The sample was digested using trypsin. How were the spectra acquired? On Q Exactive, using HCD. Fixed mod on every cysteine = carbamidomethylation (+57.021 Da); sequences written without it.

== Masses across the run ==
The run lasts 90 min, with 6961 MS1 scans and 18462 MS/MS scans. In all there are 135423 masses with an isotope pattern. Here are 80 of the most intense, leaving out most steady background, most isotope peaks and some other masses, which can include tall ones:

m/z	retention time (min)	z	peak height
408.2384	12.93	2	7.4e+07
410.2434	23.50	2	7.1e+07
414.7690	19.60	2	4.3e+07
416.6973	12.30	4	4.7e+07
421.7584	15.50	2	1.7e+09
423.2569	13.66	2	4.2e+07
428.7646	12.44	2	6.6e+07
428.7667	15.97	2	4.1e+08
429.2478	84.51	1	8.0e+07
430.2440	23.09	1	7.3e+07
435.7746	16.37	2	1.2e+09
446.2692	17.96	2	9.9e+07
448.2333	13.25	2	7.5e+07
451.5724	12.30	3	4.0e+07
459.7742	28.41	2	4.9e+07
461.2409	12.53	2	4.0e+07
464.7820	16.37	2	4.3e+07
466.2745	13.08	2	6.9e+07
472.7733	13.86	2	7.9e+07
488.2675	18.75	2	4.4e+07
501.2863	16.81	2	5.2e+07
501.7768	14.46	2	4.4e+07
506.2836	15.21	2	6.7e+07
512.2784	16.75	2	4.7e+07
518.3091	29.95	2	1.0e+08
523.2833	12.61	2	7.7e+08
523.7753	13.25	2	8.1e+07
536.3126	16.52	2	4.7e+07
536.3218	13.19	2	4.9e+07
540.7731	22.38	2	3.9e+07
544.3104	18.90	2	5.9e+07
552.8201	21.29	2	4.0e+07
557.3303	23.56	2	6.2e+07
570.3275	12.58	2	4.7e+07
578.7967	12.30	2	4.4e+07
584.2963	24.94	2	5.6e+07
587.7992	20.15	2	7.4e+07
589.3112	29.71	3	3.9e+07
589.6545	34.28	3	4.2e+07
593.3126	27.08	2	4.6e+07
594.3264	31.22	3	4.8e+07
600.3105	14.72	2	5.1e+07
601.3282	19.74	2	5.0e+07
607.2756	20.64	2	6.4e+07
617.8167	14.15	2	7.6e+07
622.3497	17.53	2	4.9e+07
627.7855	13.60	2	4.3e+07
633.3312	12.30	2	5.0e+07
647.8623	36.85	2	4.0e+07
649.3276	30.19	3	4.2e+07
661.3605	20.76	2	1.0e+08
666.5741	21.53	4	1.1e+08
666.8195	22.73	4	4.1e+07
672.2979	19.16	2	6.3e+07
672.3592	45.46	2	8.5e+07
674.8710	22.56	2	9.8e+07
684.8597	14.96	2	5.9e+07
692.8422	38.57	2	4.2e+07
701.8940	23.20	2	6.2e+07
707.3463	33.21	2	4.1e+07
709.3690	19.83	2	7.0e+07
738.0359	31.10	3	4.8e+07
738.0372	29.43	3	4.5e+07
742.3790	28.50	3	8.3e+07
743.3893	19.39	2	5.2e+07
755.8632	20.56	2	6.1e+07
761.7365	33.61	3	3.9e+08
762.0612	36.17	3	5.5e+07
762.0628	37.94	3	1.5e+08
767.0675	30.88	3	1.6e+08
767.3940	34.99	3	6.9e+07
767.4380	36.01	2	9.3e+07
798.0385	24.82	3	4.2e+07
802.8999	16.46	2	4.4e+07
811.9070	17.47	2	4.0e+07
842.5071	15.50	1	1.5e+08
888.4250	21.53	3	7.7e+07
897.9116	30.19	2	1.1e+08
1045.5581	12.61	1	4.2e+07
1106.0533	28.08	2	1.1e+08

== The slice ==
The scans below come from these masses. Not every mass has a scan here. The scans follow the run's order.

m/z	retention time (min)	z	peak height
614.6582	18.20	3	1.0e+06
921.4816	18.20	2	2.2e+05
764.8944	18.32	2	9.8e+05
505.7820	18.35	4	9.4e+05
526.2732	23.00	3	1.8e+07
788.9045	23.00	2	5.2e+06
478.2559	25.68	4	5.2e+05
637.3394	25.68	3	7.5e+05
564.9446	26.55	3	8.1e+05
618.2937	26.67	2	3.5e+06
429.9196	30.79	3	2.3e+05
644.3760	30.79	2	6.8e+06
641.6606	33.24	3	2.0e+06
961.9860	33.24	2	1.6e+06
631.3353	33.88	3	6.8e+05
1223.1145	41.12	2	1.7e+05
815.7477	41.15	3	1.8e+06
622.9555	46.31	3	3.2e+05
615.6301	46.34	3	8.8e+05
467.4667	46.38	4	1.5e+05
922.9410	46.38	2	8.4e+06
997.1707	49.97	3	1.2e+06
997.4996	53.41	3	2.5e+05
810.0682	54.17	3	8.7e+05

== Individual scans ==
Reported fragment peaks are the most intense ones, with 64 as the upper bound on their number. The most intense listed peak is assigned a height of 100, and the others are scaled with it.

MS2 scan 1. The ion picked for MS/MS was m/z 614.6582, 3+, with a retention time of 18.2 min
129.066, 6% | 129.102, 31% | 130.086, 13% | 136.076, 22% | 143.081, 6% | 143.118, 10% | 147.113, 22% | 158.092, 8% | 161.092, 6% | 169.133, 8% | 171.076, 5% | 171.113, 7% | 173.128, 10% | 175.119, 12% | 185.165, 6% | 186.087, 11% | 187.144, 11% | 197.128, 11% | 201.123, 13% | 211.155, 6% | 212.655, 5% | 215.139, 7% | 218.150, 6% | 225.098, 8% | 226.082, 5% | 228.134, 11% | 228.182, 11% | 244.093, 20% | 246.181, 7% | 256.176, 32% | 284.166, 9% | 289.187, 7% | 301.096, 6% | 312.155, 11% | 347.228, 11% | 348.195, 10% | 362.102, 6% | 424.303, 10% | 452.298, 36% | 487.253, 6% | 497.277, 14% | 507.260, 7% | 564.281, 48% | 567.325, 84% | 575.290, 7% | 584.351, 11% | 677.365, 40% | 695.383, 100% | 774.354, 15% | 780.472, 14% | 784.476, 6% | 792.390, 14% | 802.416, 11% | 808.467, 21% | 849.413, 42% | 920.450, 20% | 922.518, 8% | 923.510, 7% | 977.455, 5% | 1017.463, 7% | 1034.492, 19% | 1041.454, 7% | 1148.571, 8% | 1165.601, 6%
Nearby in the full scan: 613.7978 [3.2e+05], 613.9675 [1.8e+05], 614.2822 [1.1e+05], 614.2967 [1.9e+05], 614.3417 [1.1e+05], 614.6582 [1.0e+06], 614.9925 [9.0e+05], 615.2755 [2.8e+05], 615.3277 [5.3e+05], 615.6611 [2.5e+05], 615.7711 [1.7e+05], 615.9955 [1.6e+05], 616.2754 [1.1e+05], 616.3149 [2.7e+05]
Candidate sequences:
* RVPVDQLNAGDIGCTVK (confidence 99%)
Assigned peaks:
147.113: y1
246.181: y2
347.228: y3
507.260: y4
564.281: y5
677.365: y6
792.390: y7
849.413: y8
920.450: y9
1034.492: y10
256.176: b2
452.298: b4
567.325: b5
284.166: b5(2+)
695.383: b6
348.195: b6(2+)
808.467: b7
922.518: b8
497.277: b9(2+)
1165.601: b11
129.102: y1-H2O
130.086: y1-NH3
1017.463: y10-NH3
1148.571: b11-NH3
228.182: a2
424.303: a4
780.472: a7
129.066: AG internal
143.118: IG-CO internal
158.092: NA-CO internal
169.133: VP-CO internal
171.113: IG internal
173.128: TV-CO internal
186.087: NA internal
197.128: VP internal
201.123: TV internal
228.134: LN internal
244.093: DQ internal
312.155: PVD internal

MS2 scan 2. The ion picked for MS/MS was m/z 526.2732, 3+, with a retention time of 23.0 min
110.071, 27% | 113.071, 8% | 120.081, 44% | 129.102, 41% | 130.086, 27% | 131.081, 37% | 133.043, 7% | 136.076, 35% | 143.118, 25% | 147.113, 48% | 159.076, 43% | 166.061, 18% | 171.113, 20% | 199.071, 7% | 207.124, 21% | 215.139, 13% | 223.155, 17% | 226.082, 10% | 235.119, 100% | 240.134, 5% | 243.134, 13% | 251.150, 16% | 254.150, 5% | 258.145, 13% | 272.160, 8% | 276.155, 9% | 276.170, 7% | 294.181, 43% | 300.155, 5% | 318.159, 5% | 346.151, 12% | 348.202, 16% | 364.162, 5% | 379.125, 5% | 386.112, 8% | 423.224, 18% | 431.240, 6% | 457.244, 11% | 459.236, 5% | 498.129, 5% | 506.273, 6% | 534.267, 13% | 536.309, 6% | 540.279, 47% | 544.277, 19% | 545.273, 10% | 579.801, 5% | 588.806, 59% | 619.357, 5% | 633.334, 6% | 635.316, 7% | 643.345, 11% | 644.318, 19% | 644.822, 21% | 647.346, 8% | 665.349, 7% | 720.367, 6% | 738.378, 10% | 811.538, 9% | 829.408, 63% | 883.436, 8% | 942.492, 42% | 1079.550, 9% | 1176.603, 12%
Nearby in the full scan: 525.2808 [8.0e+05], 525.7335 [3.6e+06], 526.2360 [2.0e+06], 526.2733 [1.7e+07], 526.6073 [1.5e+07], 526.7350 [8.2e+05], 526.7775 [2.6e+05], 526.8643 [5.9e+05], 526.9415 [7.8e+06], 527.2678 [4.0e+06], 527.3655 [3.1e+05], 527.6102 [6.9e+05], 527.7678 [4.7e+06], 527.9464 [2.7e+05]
Candidate sequences:
* TGLEPHIGEVSYFK (confidence 99%)
Assigned peaks:
147.113: y1
294.181: y2
457.244: y3
544.277: y4
643.345: y5
829.408: y7
942.492: y8
1079.550: y9
540.279: y9(2+)
1176.603: y10
588.806: y10(2+)
738.378: y13(2+)
159.076: b2
272.160: b3
635.316: b6
318.159: b6(2+)
129.102: y1-H2O
130.086: y1-NH3
276.170: y2-H2O
579.801: y10-H2O(2+)
644.318: y11-H2O(2+)
254.150: b3-H2O
131.081: a2
143.118: GL-CO internal
171.113: GL internal
207.124: PH-CO internal
215.139: LE-CO internal
223.155: HI-CO internal
235.119: PH internal
243.134: LE internal
251.150: HI internal
300.155: GLE internal
346.151: EPH-H2O internal
348.202: PHI internal
364.162: EPH internal
534.267: PHIGE internal
633.334: PHIGEV internal
110.071: H immonium
120.081: F immonium
136.076: Y immonium
644.822: y11-H2O(2+) iso1

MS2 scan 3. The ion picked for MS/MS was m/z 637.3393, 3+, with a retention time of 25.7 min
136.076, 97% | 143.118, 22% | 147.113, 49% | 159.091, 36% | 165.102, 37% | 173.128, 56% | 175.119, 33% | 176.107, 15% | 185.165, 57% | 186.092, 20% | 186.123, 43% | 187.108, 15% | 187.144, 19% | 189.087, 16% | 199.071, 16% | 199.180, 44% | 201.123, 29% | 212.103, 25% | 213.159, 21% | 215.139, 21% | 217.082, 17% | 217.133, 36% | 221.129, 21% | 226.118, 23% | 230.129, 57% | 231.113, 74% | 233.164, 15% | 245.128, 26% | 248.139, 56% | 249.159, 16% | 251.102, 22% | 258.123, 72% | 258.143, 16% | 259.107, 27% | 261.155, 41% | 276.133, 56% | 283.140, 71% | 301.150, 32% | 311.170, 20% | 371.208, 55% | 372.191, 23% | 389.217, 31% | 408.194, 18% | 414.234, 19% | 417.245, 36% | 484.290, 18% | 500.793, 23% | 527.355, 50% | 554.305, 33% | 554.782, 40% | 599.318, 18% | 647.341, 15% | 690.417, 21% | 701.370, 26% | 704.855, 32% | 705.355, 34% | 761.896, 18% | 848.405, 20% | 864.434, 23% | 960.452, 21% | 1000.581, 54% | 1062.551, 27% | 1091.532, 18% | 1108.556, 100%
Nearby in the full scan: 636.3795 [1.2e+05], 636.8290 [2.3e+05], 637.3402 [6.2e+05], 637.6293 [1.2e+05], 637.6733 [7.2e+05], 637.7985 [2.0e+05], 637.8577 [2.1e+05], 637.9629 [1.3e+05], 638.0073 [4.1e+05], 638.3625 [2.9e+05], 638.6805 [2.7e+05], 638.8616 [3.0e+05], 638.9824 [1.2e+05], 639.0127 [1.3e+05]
Candidate sequences:
* QFLIN[Deamidated]GKPFYFHGVNK (confidence 98%)
Assigned peaks:
147.113: y1
261.155: y2
417.245: y4
554.305: y5
701.370: y6
864.434: y7
1108.556: y9
554.782: y9(2+)
647.341: y11(2+)
704.855: y12(2+)
276.133: b2
389.217: b3
1091.532: y9-NH3
258.123: b2-H2O
259.107: b2-NH3
371.208: b3-H2O
372.191: b3-NH3
484.290: b4-H2O
599.318: b5-H2O
248.139: a2
186.123: GK internal
217.133: PF-CO internal
245.128: PF internal
301.150: N[Deamidated]GK internal
408.194: PFY internal
414.234: IN[Deamidated]GK internal
136.076: Y immonium
705.355: y12(2+) iso1

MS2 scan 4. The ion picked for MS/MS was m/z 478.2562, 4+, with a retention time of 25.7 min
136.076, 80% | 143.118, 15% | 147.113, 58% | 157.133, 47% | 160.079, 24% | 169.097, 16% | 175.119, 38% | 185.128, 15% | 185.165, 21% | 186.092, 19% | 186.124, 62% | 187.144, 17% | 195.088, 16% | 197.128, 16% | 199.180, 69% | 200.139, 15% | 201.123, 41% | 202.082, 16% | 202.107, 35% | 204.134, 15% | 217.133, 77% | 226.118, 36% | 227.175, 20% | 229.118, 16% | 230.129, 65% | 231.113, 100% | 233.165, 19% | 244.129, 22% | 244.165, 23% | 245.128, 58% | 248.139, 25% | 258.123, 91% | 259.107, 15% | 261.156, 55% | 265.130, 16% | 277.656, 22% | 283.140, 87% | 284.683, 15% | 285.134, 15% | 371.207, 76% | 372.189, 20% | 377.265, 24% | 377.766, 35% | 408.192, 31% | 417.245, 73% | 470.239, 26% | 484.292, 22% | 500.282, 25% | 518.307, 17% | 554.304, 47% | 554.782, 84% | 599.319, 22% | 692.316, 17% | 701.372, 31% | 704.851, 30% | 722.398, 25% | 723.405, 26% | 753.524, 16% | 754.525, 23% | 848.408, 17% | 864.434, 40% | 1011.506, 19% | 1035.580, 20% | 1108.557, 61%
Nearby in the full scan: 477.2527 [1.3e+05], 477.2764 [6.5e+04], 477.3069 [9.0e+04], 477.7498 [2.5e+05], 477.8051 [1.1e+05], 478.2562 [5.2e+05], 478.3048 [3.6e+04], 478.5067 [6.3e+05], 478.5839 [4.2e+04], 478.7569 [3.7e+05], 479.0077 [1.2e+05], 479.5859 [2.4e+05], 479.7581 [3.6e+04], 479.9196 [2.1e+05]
Same neutral mass as scan 3, at another charge and at about the same time. The peaks in common include scan 3's y2, y4, y5, y6, y7, y9, y9(2+) and y12(2+).
Candidate sequences:
* QFLIN[Deamidated]GKPFYFHGVNK (confidence 90%)
Assigned peaks:
147.113: y1
261.156: y2
417.245: y4
554.304: y5
277.656: y5(2+)
701.372: y6
864.434: y7
1011.506: y8
1108.557: y9
554.782: y9(2+)
704.851: y12(2+)
470.239: y12(3+)
244.129: y2-NH3
258.123: b2-H2O
259.107: b2-NH3
371.207: b3-H2O
372.189: b3-NH3
484.292: b4-H2O
599.319: b5-H2O
248.139: a2
186.124: GK internal
195.088: HG internal
199.180: LI-CO internal
201.123: IN[Deamidated]-CO internal
217.133: PF-CO internal
227.175: LI internal
229.118: IN[Deamidated] internal
245.128: PF internal
285.134: FH internal
408.192: PFY internal
692.316: PFYFH internal
136.076: Y immonium

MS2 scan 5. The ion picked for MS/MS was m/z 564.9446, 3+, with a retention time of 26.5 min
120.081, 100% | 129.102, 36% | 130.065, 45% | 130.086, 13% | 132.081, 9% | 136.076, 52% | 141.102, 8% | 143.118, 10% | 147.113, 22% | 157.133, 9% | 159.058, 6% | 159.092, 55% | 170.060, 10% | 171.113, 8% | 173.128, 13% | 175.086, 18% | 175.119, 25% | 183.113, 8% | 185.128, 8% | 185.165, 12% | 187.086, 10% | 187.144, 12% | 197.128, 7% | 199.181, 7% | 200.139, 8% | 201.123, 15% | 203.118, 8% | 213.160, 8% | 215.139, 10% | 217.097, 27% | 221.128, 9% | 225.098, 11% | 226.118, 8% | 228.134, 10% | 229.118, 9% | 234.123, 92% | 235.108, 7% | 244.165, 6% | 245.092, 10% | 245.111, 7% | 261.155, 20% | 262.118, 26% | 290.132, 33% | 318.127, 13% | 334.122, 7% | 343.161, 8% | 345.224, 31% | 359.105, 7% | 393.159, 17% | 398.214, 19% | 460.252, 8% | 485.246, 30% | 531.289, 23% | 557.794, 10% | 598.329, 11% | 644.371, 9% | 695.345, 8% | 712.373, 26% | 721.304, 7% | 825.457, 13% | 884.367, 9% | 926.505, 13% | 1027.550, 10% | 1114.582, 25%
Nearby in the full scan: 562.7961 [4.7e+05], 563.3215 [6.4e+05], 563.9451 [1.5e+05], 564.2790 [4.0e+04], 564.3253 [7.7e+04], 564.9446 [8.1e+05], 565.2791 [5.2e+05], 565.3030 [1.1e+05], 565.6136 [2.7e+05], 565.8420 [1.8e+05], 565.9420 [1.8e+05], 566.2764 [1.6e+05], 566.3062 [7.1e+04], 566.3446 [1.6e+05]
Candidate sequences:
* NFMWSTTLNLSHNK (confidence 99%)
Assigned peaks:
147.113: y1
261.155: y2
398.214: y3
485.246: y4
598.329: y5
712.373: y6
825.457: y7
926.505: y8
1027.550: y9
1114.582: y10
557.794: y10(2+)
262.118: b2
393.159: b3
129.102: y1-H2O
130.086: y1-NH3
695.345: y6-NH3
245.092: b2-NH3
234.123: a2
173.128: LS-CO internal
183.113: LS-H2O internal
187.144: TL-CO internal
197.128: TL-H2O internal
200.139: LN-CO internal
201.123: LS internal
215.139: TL internal
225.098: SH internal
228.134: LN internal
290.132: STT internal
318.127: MW internal
120.081: F immonium
159.092: W immonium

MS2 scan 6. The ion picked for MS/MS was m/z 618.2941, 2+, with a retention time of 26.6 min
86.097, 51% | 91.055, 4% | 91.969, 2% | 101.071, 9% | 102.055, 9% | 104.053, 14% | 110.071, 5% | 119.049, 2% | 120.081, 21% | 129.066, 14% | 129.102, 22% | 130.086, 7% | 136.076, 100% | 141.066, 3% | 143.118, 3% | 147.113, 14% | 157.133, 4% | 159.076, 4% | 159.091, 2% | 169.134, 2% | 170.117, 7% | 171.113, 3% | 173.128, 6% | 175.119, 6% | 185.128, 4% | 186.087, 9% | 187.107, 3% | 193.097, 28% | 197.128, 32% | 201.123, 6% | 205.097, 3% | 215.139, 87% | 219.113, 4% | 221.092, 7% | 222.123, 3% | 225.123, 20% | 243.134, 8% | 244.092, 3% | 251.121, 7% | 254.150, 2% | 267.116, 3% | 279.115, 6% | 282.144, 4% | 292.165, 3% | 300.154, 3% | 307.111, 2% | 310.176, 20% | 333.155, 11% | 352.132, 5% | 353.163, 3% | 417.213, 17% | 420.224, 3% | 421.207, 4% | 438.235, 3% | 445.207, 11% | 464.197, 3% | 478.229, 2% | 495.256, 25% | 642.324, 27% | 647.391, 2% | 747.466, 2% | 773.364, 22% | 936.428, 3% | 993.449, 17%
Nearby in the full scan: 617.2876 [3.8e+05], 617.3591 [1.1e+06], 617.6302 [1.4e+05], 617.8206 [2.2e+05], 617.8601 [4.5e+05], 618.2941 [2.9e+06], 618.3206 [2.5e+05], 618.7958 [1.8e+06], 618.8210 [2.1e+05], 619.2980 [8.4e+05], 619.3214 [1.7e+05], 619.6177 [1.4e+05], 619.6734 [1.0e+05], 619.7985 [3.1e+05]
Candidate sequences:
* EIGYMFGQYK (confidence 99%)
Assigned peaks:
147.113: y1
310.176: y2
438.235: y3
495.256: y4
642.324: y5
773.364: y6
936.428: y7
993.449: y8
243.134: b2
300.154: b3
129.102: y1-H2O
130.086: y1-NH3
292.165: y2-H2O
420.224: y3-H2O
421.207: y3-NH3
478.229: y4-NH3
225.123: b2-H2O
282.144: b3-H2O
445.207: b4-H2O
102.055: a1
215.139: a2
143.118: IG-CO internal
171.113: IG internal
186.087: GQ internal
193.097: GY-CO internal
205.097: FG internal
221.092: GY internal
251.121: MF-CO internal
279.115: MF internal
333.155: FGQ internal
352.132: GYM internal
464.197: MFGQ internal
86.097: L/I immonium
101.071: Q immonium
104.053: M immonium
120.081: F immonium
136.076: Y immonium

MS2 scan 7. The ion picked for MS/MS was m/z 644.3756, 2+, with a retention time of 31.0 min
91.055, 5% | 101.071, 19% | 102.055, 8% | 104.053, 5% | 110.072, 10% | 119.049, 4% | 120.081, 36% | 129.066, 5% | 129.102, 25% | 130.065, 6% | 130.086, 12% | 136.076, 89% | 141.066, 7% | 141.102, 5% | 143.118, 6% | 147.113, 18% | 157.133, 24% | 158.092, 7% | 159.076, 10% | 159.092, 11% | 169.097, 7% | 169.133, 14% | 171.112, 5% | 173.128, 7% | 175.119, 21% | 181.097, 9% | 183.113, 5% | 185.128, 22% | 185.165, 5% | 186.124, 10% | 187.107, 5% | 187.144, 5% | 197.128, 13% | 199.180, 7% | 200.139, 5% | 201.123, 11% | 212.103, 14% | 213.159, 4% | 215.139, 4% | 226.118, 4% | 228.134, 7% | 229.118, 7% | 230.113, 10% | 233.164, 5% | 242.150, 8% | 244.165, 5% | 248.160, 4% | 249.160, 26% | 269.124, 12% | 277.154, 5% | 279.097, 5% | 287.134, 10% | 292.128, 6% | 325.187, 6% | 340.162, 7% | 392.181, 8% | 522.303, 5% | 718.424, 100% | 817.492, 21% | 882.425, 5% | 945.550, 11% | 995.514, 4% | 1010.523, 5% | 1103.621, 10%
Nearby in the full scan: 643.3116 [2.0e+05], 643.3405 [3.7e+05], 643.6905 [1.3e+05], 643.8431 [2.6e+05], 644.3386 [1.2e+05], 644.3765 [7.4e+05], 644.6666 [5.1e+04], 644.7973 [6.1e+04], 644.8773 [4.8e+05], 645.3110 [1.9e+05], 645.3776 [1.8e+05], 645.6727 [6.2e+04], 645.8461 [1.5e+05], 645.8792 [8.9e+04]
Candidate sequences:
* LAGTQVPVFSLR (confidence 99%)
Assigned peaks:
175.119: y1
522.303: y4
718.424: y6
817.492: y7
945.550: y8
1103.621: y10
185.128: b2
242.150: b3
158.092: y1-NH3
325.187: b4-H2O
157.133: a2
212.103: AGT-H2O internal
230.113: AGT internal
269.124: GTQ-H2O internal
287.134: GTQ internal
101.071: Q immonium
120.081: F immonium

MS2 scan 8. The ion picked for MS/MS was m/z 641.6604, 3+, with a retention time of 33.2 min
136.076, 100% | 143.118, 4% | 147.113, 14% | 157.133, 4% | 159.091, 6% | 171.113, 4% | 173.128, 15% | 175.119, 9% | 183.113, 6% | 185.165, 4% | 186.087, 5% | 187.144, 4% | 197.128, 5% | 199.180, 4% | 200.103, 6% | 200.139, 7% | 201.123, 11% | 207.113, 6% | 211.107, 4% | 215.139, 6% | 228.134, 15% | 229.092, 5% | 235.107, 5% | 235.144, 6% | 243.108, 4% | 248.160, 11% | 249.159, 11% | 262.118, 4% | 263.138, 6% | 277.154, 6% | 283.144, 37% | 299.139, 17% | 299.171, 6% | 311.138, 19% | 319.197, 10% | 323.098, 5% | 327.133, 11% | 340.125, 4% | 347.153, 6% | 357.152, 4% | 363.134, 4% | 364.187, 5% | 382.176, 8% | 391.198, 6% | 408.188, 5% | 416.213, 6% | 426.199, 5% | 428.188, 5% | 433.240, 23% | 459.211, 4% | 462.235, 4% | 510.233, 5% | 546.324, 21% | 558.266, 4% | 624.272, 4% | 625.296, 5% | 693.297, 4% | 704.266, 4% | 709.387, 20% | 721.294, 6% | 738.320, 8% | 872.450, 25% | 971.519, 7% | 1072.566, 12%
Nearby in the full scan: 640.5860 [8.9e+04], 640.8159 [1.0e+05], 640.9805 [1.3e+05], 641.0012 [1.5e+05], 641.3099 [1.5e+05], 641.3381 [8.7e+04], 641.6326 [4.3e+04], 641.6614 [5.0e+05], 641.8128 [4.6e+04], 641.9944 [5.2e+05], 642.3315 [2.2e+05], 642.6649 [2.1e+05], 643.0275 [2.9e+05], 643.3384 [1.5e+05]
Candidate sequences:
* YFAQNNITVYYINATK (confidence 99%)
Assigned peaks:
147.113: y1
248.160: y2
319.197: y3
433.240: y4
546.324: y5
709.387: y6
872.450: y7
971.519: y8
1072.566: y9
311.138: b2
382.176: b3
510.233: b4
624.272: b5
738.320: b6
416.213: y4-NH3
721.294: b6-NH3
283.144: a2
173.128: TV-CO internal
183.113: TV-H2O internal
186.087: NA internal
187.144: IT-CO internal
197.128: IT-H2O internal
200.103: AQ internal
200.139: NI-CO internal
201.123: TV internal
215.139: IT internal
228.134: NI internal
229.092: NN internal
235.144: VY-CO internal
243.108: QN internal
249.159: YI-CO internal
263.138: VY internal
277.154: YI internal
299.139: YY-CO internal
299.171: INA internal
327.133: YY internal
357.152: QNN internal
364.187: TVY internal
391.198: YIN internal
426.199: VYY internal
428.188: AQNN internal
462.235: YINA internal
136.076: Y immonium

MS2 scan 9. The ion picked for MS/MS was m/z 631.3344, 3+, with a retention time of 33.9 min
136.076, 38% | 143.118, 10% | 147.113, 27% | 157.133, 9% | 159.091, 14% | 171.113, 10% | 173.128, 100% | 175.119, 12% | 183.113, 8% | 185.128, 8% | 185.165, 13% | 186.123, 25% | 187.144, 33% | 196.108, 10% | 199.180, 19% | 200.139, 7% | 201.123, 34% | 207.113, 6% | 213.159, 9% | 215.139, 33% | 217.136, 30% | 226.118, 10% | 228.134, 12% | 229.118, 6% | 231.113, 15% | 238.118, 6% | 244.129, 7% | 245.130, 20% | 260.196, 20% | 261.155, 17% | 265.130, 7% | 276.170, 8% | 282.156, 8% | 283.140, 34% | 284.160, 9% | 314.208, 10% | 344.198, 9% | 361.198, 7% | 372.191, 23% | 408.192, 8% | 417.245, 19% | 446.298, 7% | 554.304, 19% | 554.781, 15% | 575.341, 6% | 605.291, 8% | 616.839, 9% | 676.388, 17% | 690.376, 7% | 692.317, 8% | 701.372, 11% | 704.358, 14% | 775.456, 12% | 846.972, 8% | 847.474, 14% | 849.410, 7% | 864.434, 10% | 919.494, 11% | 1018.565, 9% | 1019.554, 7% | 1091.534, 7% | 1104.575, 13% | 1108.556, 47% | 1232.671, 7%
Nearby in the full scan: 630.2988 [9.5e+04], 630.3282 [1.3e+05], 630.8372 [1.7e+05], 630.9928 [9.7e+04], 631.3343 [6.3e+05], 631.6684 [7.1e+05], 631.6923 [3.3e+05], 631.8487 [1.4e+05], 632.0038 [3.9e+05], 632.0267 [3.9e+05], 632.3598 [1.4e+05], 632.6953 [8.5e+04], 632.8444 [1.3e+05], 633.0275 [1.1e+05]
Compared with scan 4, this peptide measures about 18.01 Da lighter. Shared peaks include scan 4's y1, y2, y4, y5, y6, y7, y9 and y9(2+).
Candidate sequences:
* [Gln->pyro-Glu]-QFLINGKPFYFHGVNK (confidence 99%)
Assigned peaks:
147.113: y1
261.155: y2
417.245: y4
554.304: y5
701.372: y6
864.434: y7
1108.556: y9
554.781: y9(2+)
704.358: y12(2+)
372.191: b3
244.129: y2-NH3
1091.534: y9-NH3
231.113: a2
344.198: a3
408.192: PFY internal
692.317: PFYFH internal
136.076: Y immonium

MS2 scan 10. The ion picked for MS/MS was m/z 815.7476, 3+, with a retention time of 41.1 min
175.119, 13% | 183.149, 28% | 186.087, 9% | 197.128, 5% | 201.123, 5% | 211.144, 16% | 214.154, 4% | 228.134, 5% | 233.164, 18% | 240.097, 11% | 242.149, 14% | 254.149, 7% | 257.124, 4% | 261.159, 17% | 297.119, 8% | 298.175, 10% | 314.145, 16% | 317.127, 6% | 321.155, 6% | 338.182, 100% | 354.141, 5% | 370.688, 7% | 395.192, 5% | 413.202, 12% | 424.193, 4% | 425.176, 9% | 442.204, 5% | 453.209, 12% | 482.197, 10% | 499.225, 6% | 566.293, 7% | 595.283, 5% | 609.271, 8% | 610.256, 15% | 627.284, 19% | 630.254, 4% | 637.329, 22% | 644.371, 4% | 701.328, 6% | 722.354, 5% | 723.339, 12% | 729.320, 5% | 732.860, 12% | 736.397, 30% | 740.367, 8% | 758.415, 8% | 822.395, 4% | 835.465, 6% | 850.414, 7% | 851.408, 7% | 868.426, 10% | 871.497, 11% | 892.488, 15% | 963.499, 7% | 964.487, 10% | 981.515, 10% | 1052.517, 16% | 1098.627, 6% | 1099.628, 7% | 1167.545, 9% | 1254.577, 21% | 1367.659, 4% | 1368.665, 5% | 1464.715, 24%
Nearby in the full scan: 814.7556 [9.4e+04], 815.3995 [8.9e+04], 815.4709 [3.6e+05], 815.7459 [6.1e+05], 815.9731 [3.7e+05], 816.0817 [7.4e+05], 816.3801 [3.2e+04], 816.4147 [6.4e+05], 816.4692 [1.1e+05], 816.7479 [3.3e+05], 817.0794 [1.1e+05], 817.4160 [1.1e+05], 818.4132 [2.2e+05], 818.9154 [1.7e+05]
Candidate sequences:
* QQGQGQIQLPLSDCGVVALDYR (confidence 99%)
Assigned peaks:
175.119: y1
338.182: y2
453.209: y3
566.293: y4
637.329: y5
736.397: y6
835.465: y7
892.488: y8
1052.517: y9
1167.545: y10
1254.577: y11
1367.659: y12
1464.715: y13
732.860: y13(2+)
257.124: b2
314.145: b3
442.204: b4
499.225: b5
627.284: b6
740.367: b7
868.426: b8
981.515: b9
321.155: y2-NH3
240.097: b2-NH3
297.119: b3-NH3
424.193: b4-H2O
425.176: b4-NH3
482.197: b5-NH3
609.271: b6-H2O
610.256: b6-NH3
722.354: b7-H2O
723.339: b7-NH3
850.414: b8-H2O
851.408: b8-NH3
963.499: b9-H2O
964.487: b9-NH3
183.149: LP-CO internal
186.087: QG internal
201.123: LS internal
211.144: LP internal
214.154: QI-CO internal
242.149: QI internal
298.175: PLS internal
317.127: CGV internal
413.202: PLSD internal
630.254: PLSDCG internal
1368.665: y12 iso1

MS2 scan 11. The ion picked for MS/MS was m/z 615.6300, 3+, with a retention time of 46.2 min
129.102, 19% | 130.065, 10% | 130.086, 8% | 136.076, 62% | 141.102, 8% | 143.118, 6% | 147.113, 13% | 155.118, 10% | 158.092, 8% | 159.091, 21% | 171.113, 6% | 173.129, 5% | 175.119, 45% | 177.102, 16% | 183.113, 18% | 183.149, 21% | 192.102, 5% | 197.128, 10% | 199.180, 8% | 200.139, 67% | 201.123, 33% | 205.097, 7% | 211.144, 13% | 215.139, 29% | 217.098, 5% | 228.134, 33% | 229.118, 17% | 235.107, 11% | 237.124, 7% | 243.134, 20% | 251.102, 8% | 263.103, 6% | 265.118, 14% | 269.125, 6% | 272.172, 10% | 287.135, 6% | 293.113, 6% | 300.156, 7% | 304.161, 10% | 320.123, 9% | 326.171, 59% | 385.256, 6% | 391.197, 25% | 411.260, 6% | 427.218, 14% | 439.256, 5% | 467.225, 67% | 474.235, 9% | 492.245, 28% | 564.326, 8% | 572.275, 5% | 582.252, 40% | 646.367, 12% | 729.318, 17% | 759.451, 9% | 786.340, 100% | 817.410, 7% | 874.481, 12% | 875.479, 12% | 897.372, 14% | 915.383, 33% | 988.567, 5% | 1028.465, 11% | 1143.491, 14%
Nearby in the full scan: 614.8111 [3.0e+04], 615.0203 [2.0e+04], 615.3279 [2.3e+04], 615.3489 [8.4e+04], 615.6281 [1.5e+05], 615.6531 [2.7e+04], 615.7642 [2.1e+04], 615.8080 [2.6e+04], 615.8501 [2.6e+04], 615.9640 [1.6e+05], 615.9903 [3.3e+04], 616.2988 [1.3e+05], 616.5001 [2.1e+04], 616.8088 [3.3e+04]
Candidate sequences:
* NLYTPLDLEGFDYER (confidence 99%)
Assigned peaks:
175.119: y1
304.161: y2
467.225: y3
582.252: y4
729.318: y5
786.340: y6
915.383: y7
1028.465: y8
1143.491: y9
228.134: b2
391.197: b3
492.245: b4
817.410: b7
158.092: y1-NH3
287.135: y2-NH3
897.372: y7-H2O
474.235: b4-H2O
572.275: b5-NH3
200.139: a2
177.102: GF-CO internal
183.149: PL-CO internal
201.123: LD-CO internal
205.097: GF internal
211.144: PL internal
215.139: LE-CO internal
229.118: LD internal
235.107: FD-CO internal
237.124: YT-CO internal
243.134: LE internal
263.103: FD internal
265.118: YT internal
293.113: YE internal
300.156: LEG internal
320.123: GFD internal
326.171: PLD internal
427.218: TPLD internal
439.256: PLDL internal
136.076: Y immonium

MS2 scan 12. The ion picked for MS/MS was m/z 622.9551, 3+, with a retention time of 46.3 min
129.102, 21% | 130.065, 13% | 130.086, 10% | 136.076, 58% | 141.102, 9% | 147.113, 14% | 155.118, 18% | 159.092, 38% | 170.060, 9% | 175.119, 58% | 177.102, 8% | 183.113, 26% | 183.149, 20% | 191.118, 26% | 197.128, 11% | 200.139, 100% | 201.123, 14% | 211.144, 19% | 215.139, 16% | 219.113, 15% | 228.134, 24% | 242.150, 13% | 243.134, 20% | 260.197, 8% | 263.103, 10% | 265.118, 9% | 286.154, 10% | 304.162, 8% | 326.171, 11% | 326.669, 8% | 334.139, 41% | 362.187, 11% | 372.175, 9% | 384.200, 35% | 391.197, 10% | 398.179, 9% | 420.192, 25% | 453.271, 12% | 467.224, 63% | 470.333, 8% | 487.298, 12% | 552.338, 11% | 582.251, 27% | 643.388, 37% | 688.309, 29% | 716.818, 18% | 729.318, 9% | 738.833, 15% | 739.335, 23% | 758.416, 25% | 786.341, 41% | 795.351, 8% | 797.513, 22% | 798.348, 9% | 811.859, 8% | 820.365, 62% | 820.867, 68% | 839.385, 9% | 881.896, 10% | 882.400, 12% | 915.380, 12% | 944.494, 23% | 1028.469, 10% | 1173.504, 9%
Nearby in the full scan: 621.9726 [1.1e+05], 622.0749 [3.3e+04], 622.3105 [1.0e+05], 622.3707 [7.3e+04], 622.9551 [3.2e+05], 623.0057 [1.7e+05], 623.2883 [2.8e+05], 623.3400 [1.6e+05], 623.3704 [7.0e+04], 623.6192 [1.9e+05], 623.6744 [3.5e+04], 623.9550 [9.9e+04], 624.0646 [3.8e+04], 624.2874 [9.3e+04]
Against scan 11, this peptide measures about 21.98 Da heavier. Recurring here: scan 11's y1, y2, y3, y4, y5, y6, y7 and y8. Shifted by that mass: scan 11's b7 to 839.385.
Candidate sequences:
* NLYTPLDLEGFDYER, carrying a sodium ion in place of a proton (+21.982 Da) at an undetermined site (confidence 90%)
Assigned peaks:
175.119: y1
304.162: y2
467.224: y3
582.251: y4
729.318: y5
786.341: y6
915.380: y7
1028.469: y8
688.309: y11(2+)
738.833: y12(2+)
820.365: y13(2+)
228.134: b2
391.197: b3
839.385: b7
286.154: y2-H2O
811.859: y13-NH3(2+)
200.139: a2
183.149: PL-CO internal
211.144: PL internal
215.139: LE-CO internal
243.134: LE internal
263.103: FD internal
265.118: YT internal
334.139: EGF internal
136.076: Y immonium
739.335: y12(2+) iso1
820.867: y13(2+) iso1

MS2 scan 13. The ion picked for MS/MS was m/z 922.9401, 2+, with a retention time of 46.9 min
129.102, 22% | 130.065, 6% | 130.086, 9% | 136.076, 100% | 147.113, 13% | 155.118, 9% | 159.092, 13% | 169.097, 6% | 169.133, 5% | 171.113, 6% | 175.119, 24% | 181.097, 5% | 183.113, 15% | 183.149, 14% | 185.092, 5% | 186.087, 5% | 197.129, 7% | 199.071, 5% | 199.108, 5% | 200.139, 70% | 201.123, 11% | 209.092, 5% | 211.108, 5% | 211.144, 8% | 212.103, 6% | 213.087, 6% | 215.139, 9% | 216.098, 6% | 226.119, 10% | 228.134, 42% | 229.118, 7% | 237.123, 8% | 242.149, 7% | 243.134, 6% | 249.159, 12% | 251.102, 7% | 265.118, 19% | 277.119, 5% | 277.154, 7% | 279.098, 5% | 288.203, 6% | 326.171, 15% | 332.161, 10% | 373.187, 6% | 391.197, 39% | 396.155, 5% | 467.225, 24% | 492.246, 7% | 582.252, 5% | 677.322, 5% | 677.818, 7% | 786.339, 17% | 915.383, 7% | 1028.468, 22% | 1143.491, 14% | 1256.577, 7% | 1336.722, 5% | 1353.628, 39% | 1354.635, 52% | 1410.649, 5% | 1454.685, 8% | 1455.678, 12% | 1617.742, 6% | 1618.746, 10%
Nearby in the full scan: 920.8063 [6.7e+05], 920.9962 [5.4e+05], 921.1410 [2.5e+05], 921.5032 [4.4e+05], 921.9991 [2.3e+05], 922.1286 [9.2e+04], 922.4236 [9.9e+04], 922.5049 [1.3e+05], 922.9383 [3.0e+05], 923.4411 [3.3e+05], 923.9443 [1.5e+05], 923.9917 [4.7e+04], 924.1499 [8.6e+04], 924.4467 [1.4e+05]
The same neutral mass as scan 11, in a different charge state. Shared peaks include scan 11's b4, y1, y3, y4, y6, y7, y8 and y9.
Candidate sequences:
* NLYTPLDLEGFDYER (confidence 99%)
Assigned peaks:
175.119: y1
467.225: y3
582.252: y4
786.339: y6
915.383: y7
1028.468: y8
1143.491: y9
1256.577: y10
1353.628: y11
677.322: y11(2+)
1454.685: y12
1617.742: y13
228.134: b2
391.197: b3
492.246: b4
211.108: b2-NH3
373.187: b3-H2O
200.139: a2
171.113: TP-CO internal
181.097: TP-H2O internal
183.149: PL-CO internal
199.108: TP internal
201.123: LD-CO internal
211.144: PL internal
215.139: LE-CO internal
229.118: LD internal
237.123: YT-CO internal
243.134: LE internal
249.159: LY-CO internal
251.102: DY-CO internal
265.118: YT internal
277.154: LY internal
279.098: DY internal
326.171: PLD internal
136.076: Y immonium
677.818: y11(2+) iso1
1354.635: y11 iso1
1455.678: y12 iso1
1618.746: y13 iso1

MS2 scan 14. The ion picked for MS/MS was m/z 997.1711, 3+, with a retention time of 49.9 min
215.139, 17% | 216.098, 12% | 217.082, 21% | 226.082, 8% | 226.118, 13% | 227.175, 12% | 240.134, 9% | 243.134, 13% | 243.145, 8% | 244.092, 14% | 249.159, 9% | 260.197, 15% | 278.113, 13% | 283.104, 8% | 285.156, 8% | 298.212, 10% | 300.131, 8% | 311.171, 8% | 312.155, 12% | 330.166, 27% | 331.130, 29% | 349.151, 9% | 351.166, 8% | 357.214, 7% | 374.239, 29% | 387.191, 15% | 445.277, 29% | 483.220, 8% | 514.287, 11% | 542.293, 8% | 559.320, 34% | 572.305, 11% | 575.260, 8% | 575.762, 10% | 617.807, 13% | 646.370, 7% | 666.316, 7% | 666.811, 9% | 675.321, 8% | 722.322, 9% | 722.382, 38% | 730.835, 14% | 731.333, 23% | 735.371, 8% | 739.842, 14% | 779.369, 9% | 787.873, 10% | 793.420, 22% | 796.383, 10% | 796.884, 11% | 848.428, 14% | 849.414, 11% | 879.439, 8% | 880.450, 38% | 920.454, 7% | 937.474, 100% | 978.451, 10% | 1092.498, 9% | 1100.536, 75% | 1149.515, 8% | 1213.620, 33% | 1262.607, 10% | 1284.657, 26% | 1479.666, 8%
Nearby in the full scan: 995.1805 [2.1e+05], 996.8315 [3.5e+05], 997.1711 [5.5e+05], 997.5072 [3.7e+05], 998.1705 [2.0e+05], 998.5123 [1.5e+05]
Candidate sequences:
* LTNKDYNENGLSELLALYGSAYNANIK isolated at M+1 (confidence 99%)
Assigned peaks:
260.197: y2
374.239: y3
445.277: y4
559.320: y5
722.382: y6
793.420: y7
880.450: y8
937.474: y9
1100.536: y10
1213.620: y11
1284.657: y12
215.139: b2
572.305: b5
735.371: b6
849.414: b7
978.451: b8
1092.498: b9
1149.515: b10
575.260: b10(2+)
1262.607: b11
675.321: b12(2+)
739.842: b13(2+)
796.383: b14(2+)
357.214: y3-NH3
542.293: y5-NH3
920.454: y9-NH3
311.171: b3-H2O
312.155: b3-NH3
666.316: b12-H2O(2+)
666.811: b12-NH3(2+)
730.835: b13-H2O(2+)
731.333: b13-NH3(2+)
787.873: b14-NH3(2+)
879.439: b16-H2O(2+)
216.098: TN internal
217.082: SE internal
226.082: NE-H2O internal
227.175: LL internal
243.134: EL internal
243.145: NK internal
244.092: NE internal
278.113: YN internal
285.156: NGL internal
298.212: LLA internal
300.131: NAN internal
330.166: LSE internal
349.151: AYN internal
575.762: b10(2+) iso1
796.884: b14(2+) iso1

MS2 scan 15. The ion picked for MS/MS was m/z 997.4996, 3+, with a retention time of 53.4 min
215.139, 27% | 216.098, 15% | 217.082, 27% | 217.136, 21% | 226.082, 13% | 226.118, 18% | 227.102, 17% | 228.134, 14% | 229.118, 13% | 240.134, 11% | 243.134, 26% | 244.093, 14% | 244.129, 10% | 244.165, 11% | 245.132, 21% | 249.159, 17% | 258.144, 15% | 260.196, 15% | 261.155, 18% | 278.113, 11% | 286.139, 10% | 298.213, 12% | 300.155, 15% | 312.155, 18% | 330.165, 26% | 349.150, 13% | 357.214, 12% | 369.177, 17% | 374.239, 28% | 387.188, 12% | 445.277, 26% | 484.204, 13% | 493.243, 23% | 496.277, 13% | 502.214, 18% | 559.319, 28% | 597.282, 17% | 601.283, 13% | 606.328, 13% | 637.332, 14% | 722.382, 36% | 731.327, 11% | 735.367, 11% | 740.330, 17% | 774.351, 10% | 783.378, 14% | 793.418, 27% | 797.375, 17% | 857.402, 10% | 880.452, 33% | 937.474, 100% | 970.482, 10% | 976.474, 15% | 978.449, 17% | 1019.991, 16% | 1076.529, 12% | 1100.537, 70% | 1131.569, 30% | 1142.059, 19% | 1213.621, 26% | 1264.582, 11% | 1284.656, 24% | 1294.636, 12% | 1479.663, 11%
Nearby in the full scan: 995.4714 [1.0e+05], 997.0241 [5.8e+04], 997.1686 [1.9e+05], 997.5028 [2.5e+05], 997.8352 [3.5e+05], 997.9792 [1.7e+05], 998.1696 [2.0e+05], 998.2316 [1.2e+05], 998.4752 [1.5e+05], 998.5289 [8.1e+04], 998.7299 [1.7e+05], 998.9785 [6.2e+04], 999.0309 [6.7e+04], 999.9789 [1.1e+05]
Candidate sequences:
* LTNKDYNEN[Deamidated]GLSELLALYGSAYNANIK isolated at M+1 (confidence 90%)
Assigned peaks:
260.196: y2
374.239: y3
445.277: y4
559.319: y5
722.382: y6
793.418: y7
880.452: y8
937.474: y9
1100.537: y10
1213.621: y11
1284.656: y12
215.139: b2
735.367: b6
978.449: b8
1479.663: b13
740.330: b13(2+)
357.214: y3-NH3
312.155: b3-NH3
731.327: b13-H2O(2+)
216.098: TN internal
217.082: SE internal
226.082: NE-H2O internal
228.134: NI internal
240.134: GLS-H2O internal
243.134: EL internal
244.093: NE internal
244.129: KD internal
258.144: GLS internal
278.113: YN internal
286.139: N[Deamidated]GL internal
298.213: LLA internal
330.165: LSE internal
349.150: AYN internal
387.188: GLSE internal

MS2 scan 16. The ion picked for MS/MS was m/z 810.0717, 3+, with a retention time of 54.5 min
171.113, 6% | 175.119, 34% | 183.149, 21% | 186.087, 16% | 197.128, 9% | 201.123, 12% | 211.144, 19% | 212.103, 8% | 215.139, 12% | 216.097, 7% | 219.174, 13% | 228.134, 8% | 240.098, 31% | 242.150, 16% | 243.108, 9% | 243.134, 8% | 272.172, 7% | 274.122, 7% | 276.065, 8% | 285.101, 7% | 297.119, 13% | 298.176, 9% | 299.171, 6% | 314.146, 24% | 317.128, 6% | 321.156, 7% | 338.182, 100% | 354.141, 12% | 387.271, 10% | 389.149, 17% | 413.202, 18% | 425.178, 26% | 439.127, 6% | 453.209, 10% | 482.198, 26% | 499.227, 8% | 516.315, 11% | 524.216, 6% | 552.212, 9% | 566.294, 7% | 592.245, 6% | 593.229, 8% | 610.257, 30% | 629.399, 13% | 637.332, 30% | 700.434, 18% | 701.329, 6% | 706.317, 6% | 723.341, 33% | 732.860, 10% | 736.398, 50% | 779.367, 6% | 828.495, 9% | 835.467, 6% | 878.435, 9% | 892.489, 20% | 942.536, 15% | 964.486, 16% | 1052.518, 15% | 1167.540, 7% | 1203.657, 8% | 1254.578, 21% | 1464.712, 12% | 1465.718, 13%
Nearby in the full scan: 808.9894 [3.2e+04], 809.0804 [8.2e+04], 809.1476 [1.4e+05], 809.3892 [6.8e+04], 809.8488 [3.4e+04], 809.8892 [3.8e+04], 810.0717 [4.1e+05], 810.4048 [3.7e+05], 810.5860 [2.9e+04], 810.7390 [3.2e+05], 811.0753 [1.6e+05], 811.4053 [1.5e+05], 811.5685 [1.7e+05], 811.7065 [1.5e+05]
Against scan 10, the neutral mass is about 17.03 Da lighter. Recurring here: scan 10's y6, y7, y8, y9, y10, y11, y13 and y13(2+). Shifted by that mass: that scan's b2 to 240.098, b3 to 297.119, b4 to 425.178, b5 to 482.198, b6 to 610.257.
Candidate sequences:
* [Gln->pyro-Glu]-QQGQGQIQLPLSDCGVVALDYR (confidence 99%)
Assigned peaks:
175.119: y1
338.182: y2
453.209: y3
566.294: y4
637.332: y5
736.398: y6
835.467: y7
892.489: y8
1052.518: y9
1167.540: y10
1254.578: y11
1464.712: y13
732.860: y13(2+)
240.098: b2
297.119: b3
425.178: b4
482.198: b5
610.257: b6
723.341: b7
964.486: b9
321.156: y2-NH3
592.245: b6-H2O
593.229: b6-NH3
706.317: b7-NH3
212.103: a2
171.113: VA internal
183.149: LP-CO internal
186.087: QG internal
201.123: LS internal
211.144: LP internal
242.150: QI internal
243.108: GQG internal
276.065: DC internal
298.176: PLS internal
299.171: GQI internal
314.146: QGQ internal
317.128: CGV internal
413.202: PLSD internal
1465.718: y13 iso1

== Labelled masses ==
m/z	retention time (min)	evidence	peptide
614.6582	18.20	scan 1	RVPVDQLNAGDIGCTVK
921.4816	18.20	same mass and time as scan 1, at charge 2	RVPVDQLNAGDIGCTVK
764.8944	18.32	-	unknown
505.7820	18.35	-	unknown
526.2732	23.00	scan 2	TGLEPHIGEVSYFK
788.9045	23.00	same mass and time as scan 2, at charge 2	TGLEPHIGEVSYFK
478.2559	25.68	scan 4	QFLIN[Deamidated]GKPFYFHGVNK
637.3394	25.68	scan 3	QFLIN[Deamidated]GKPFYFHGVNK
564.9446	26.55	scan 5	NFMWSTTLNLSHNK
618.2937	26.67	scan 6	EIGYMFGQYK
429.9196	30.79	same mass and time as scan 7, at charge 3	LAGTQVPVFSLR
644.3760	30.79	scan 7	LAGTQVPVFSLR
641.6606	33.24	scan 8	YFAQNNITVYYINATK
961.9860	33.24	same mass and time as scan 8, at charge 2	YFAQNNITVYYINATK
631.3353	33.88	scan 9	[Gln->pyro-Glu]-QFLINGKPFYFHGVNK
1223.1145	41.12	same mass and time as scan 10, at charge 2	QQGQGQIQLPLSDCGVVALDYR
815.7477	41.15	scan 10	QQGQGQIQLPLSDCGVVALDYR
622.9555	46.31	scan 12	NLYTPLDLEGFDYER and a sodium ion in place of a proton (+21.982 Da), position not fixed by the fragments
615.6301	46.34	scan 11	NLYTPLDLEGFDYER
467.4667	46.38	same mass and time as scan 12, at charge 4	NLYTPLDLEGFDYER, carrying a sodium ion in place of a proton (+21.982 Da) at an undetermined site
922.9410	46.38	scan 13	NLYTPLDLEGFDYER
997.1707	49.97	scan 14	LTNKDYNENGLSELLALYGSAYNANIK isolated at M+1
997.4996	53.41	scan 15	LTNKDYNEN[Deamidated]GLSELLALYGSAYNANIK isolated at M+1
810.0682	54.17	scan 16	[Gln->pyro-Glu]-QQGQGQIQLPLSDCGVVALDYR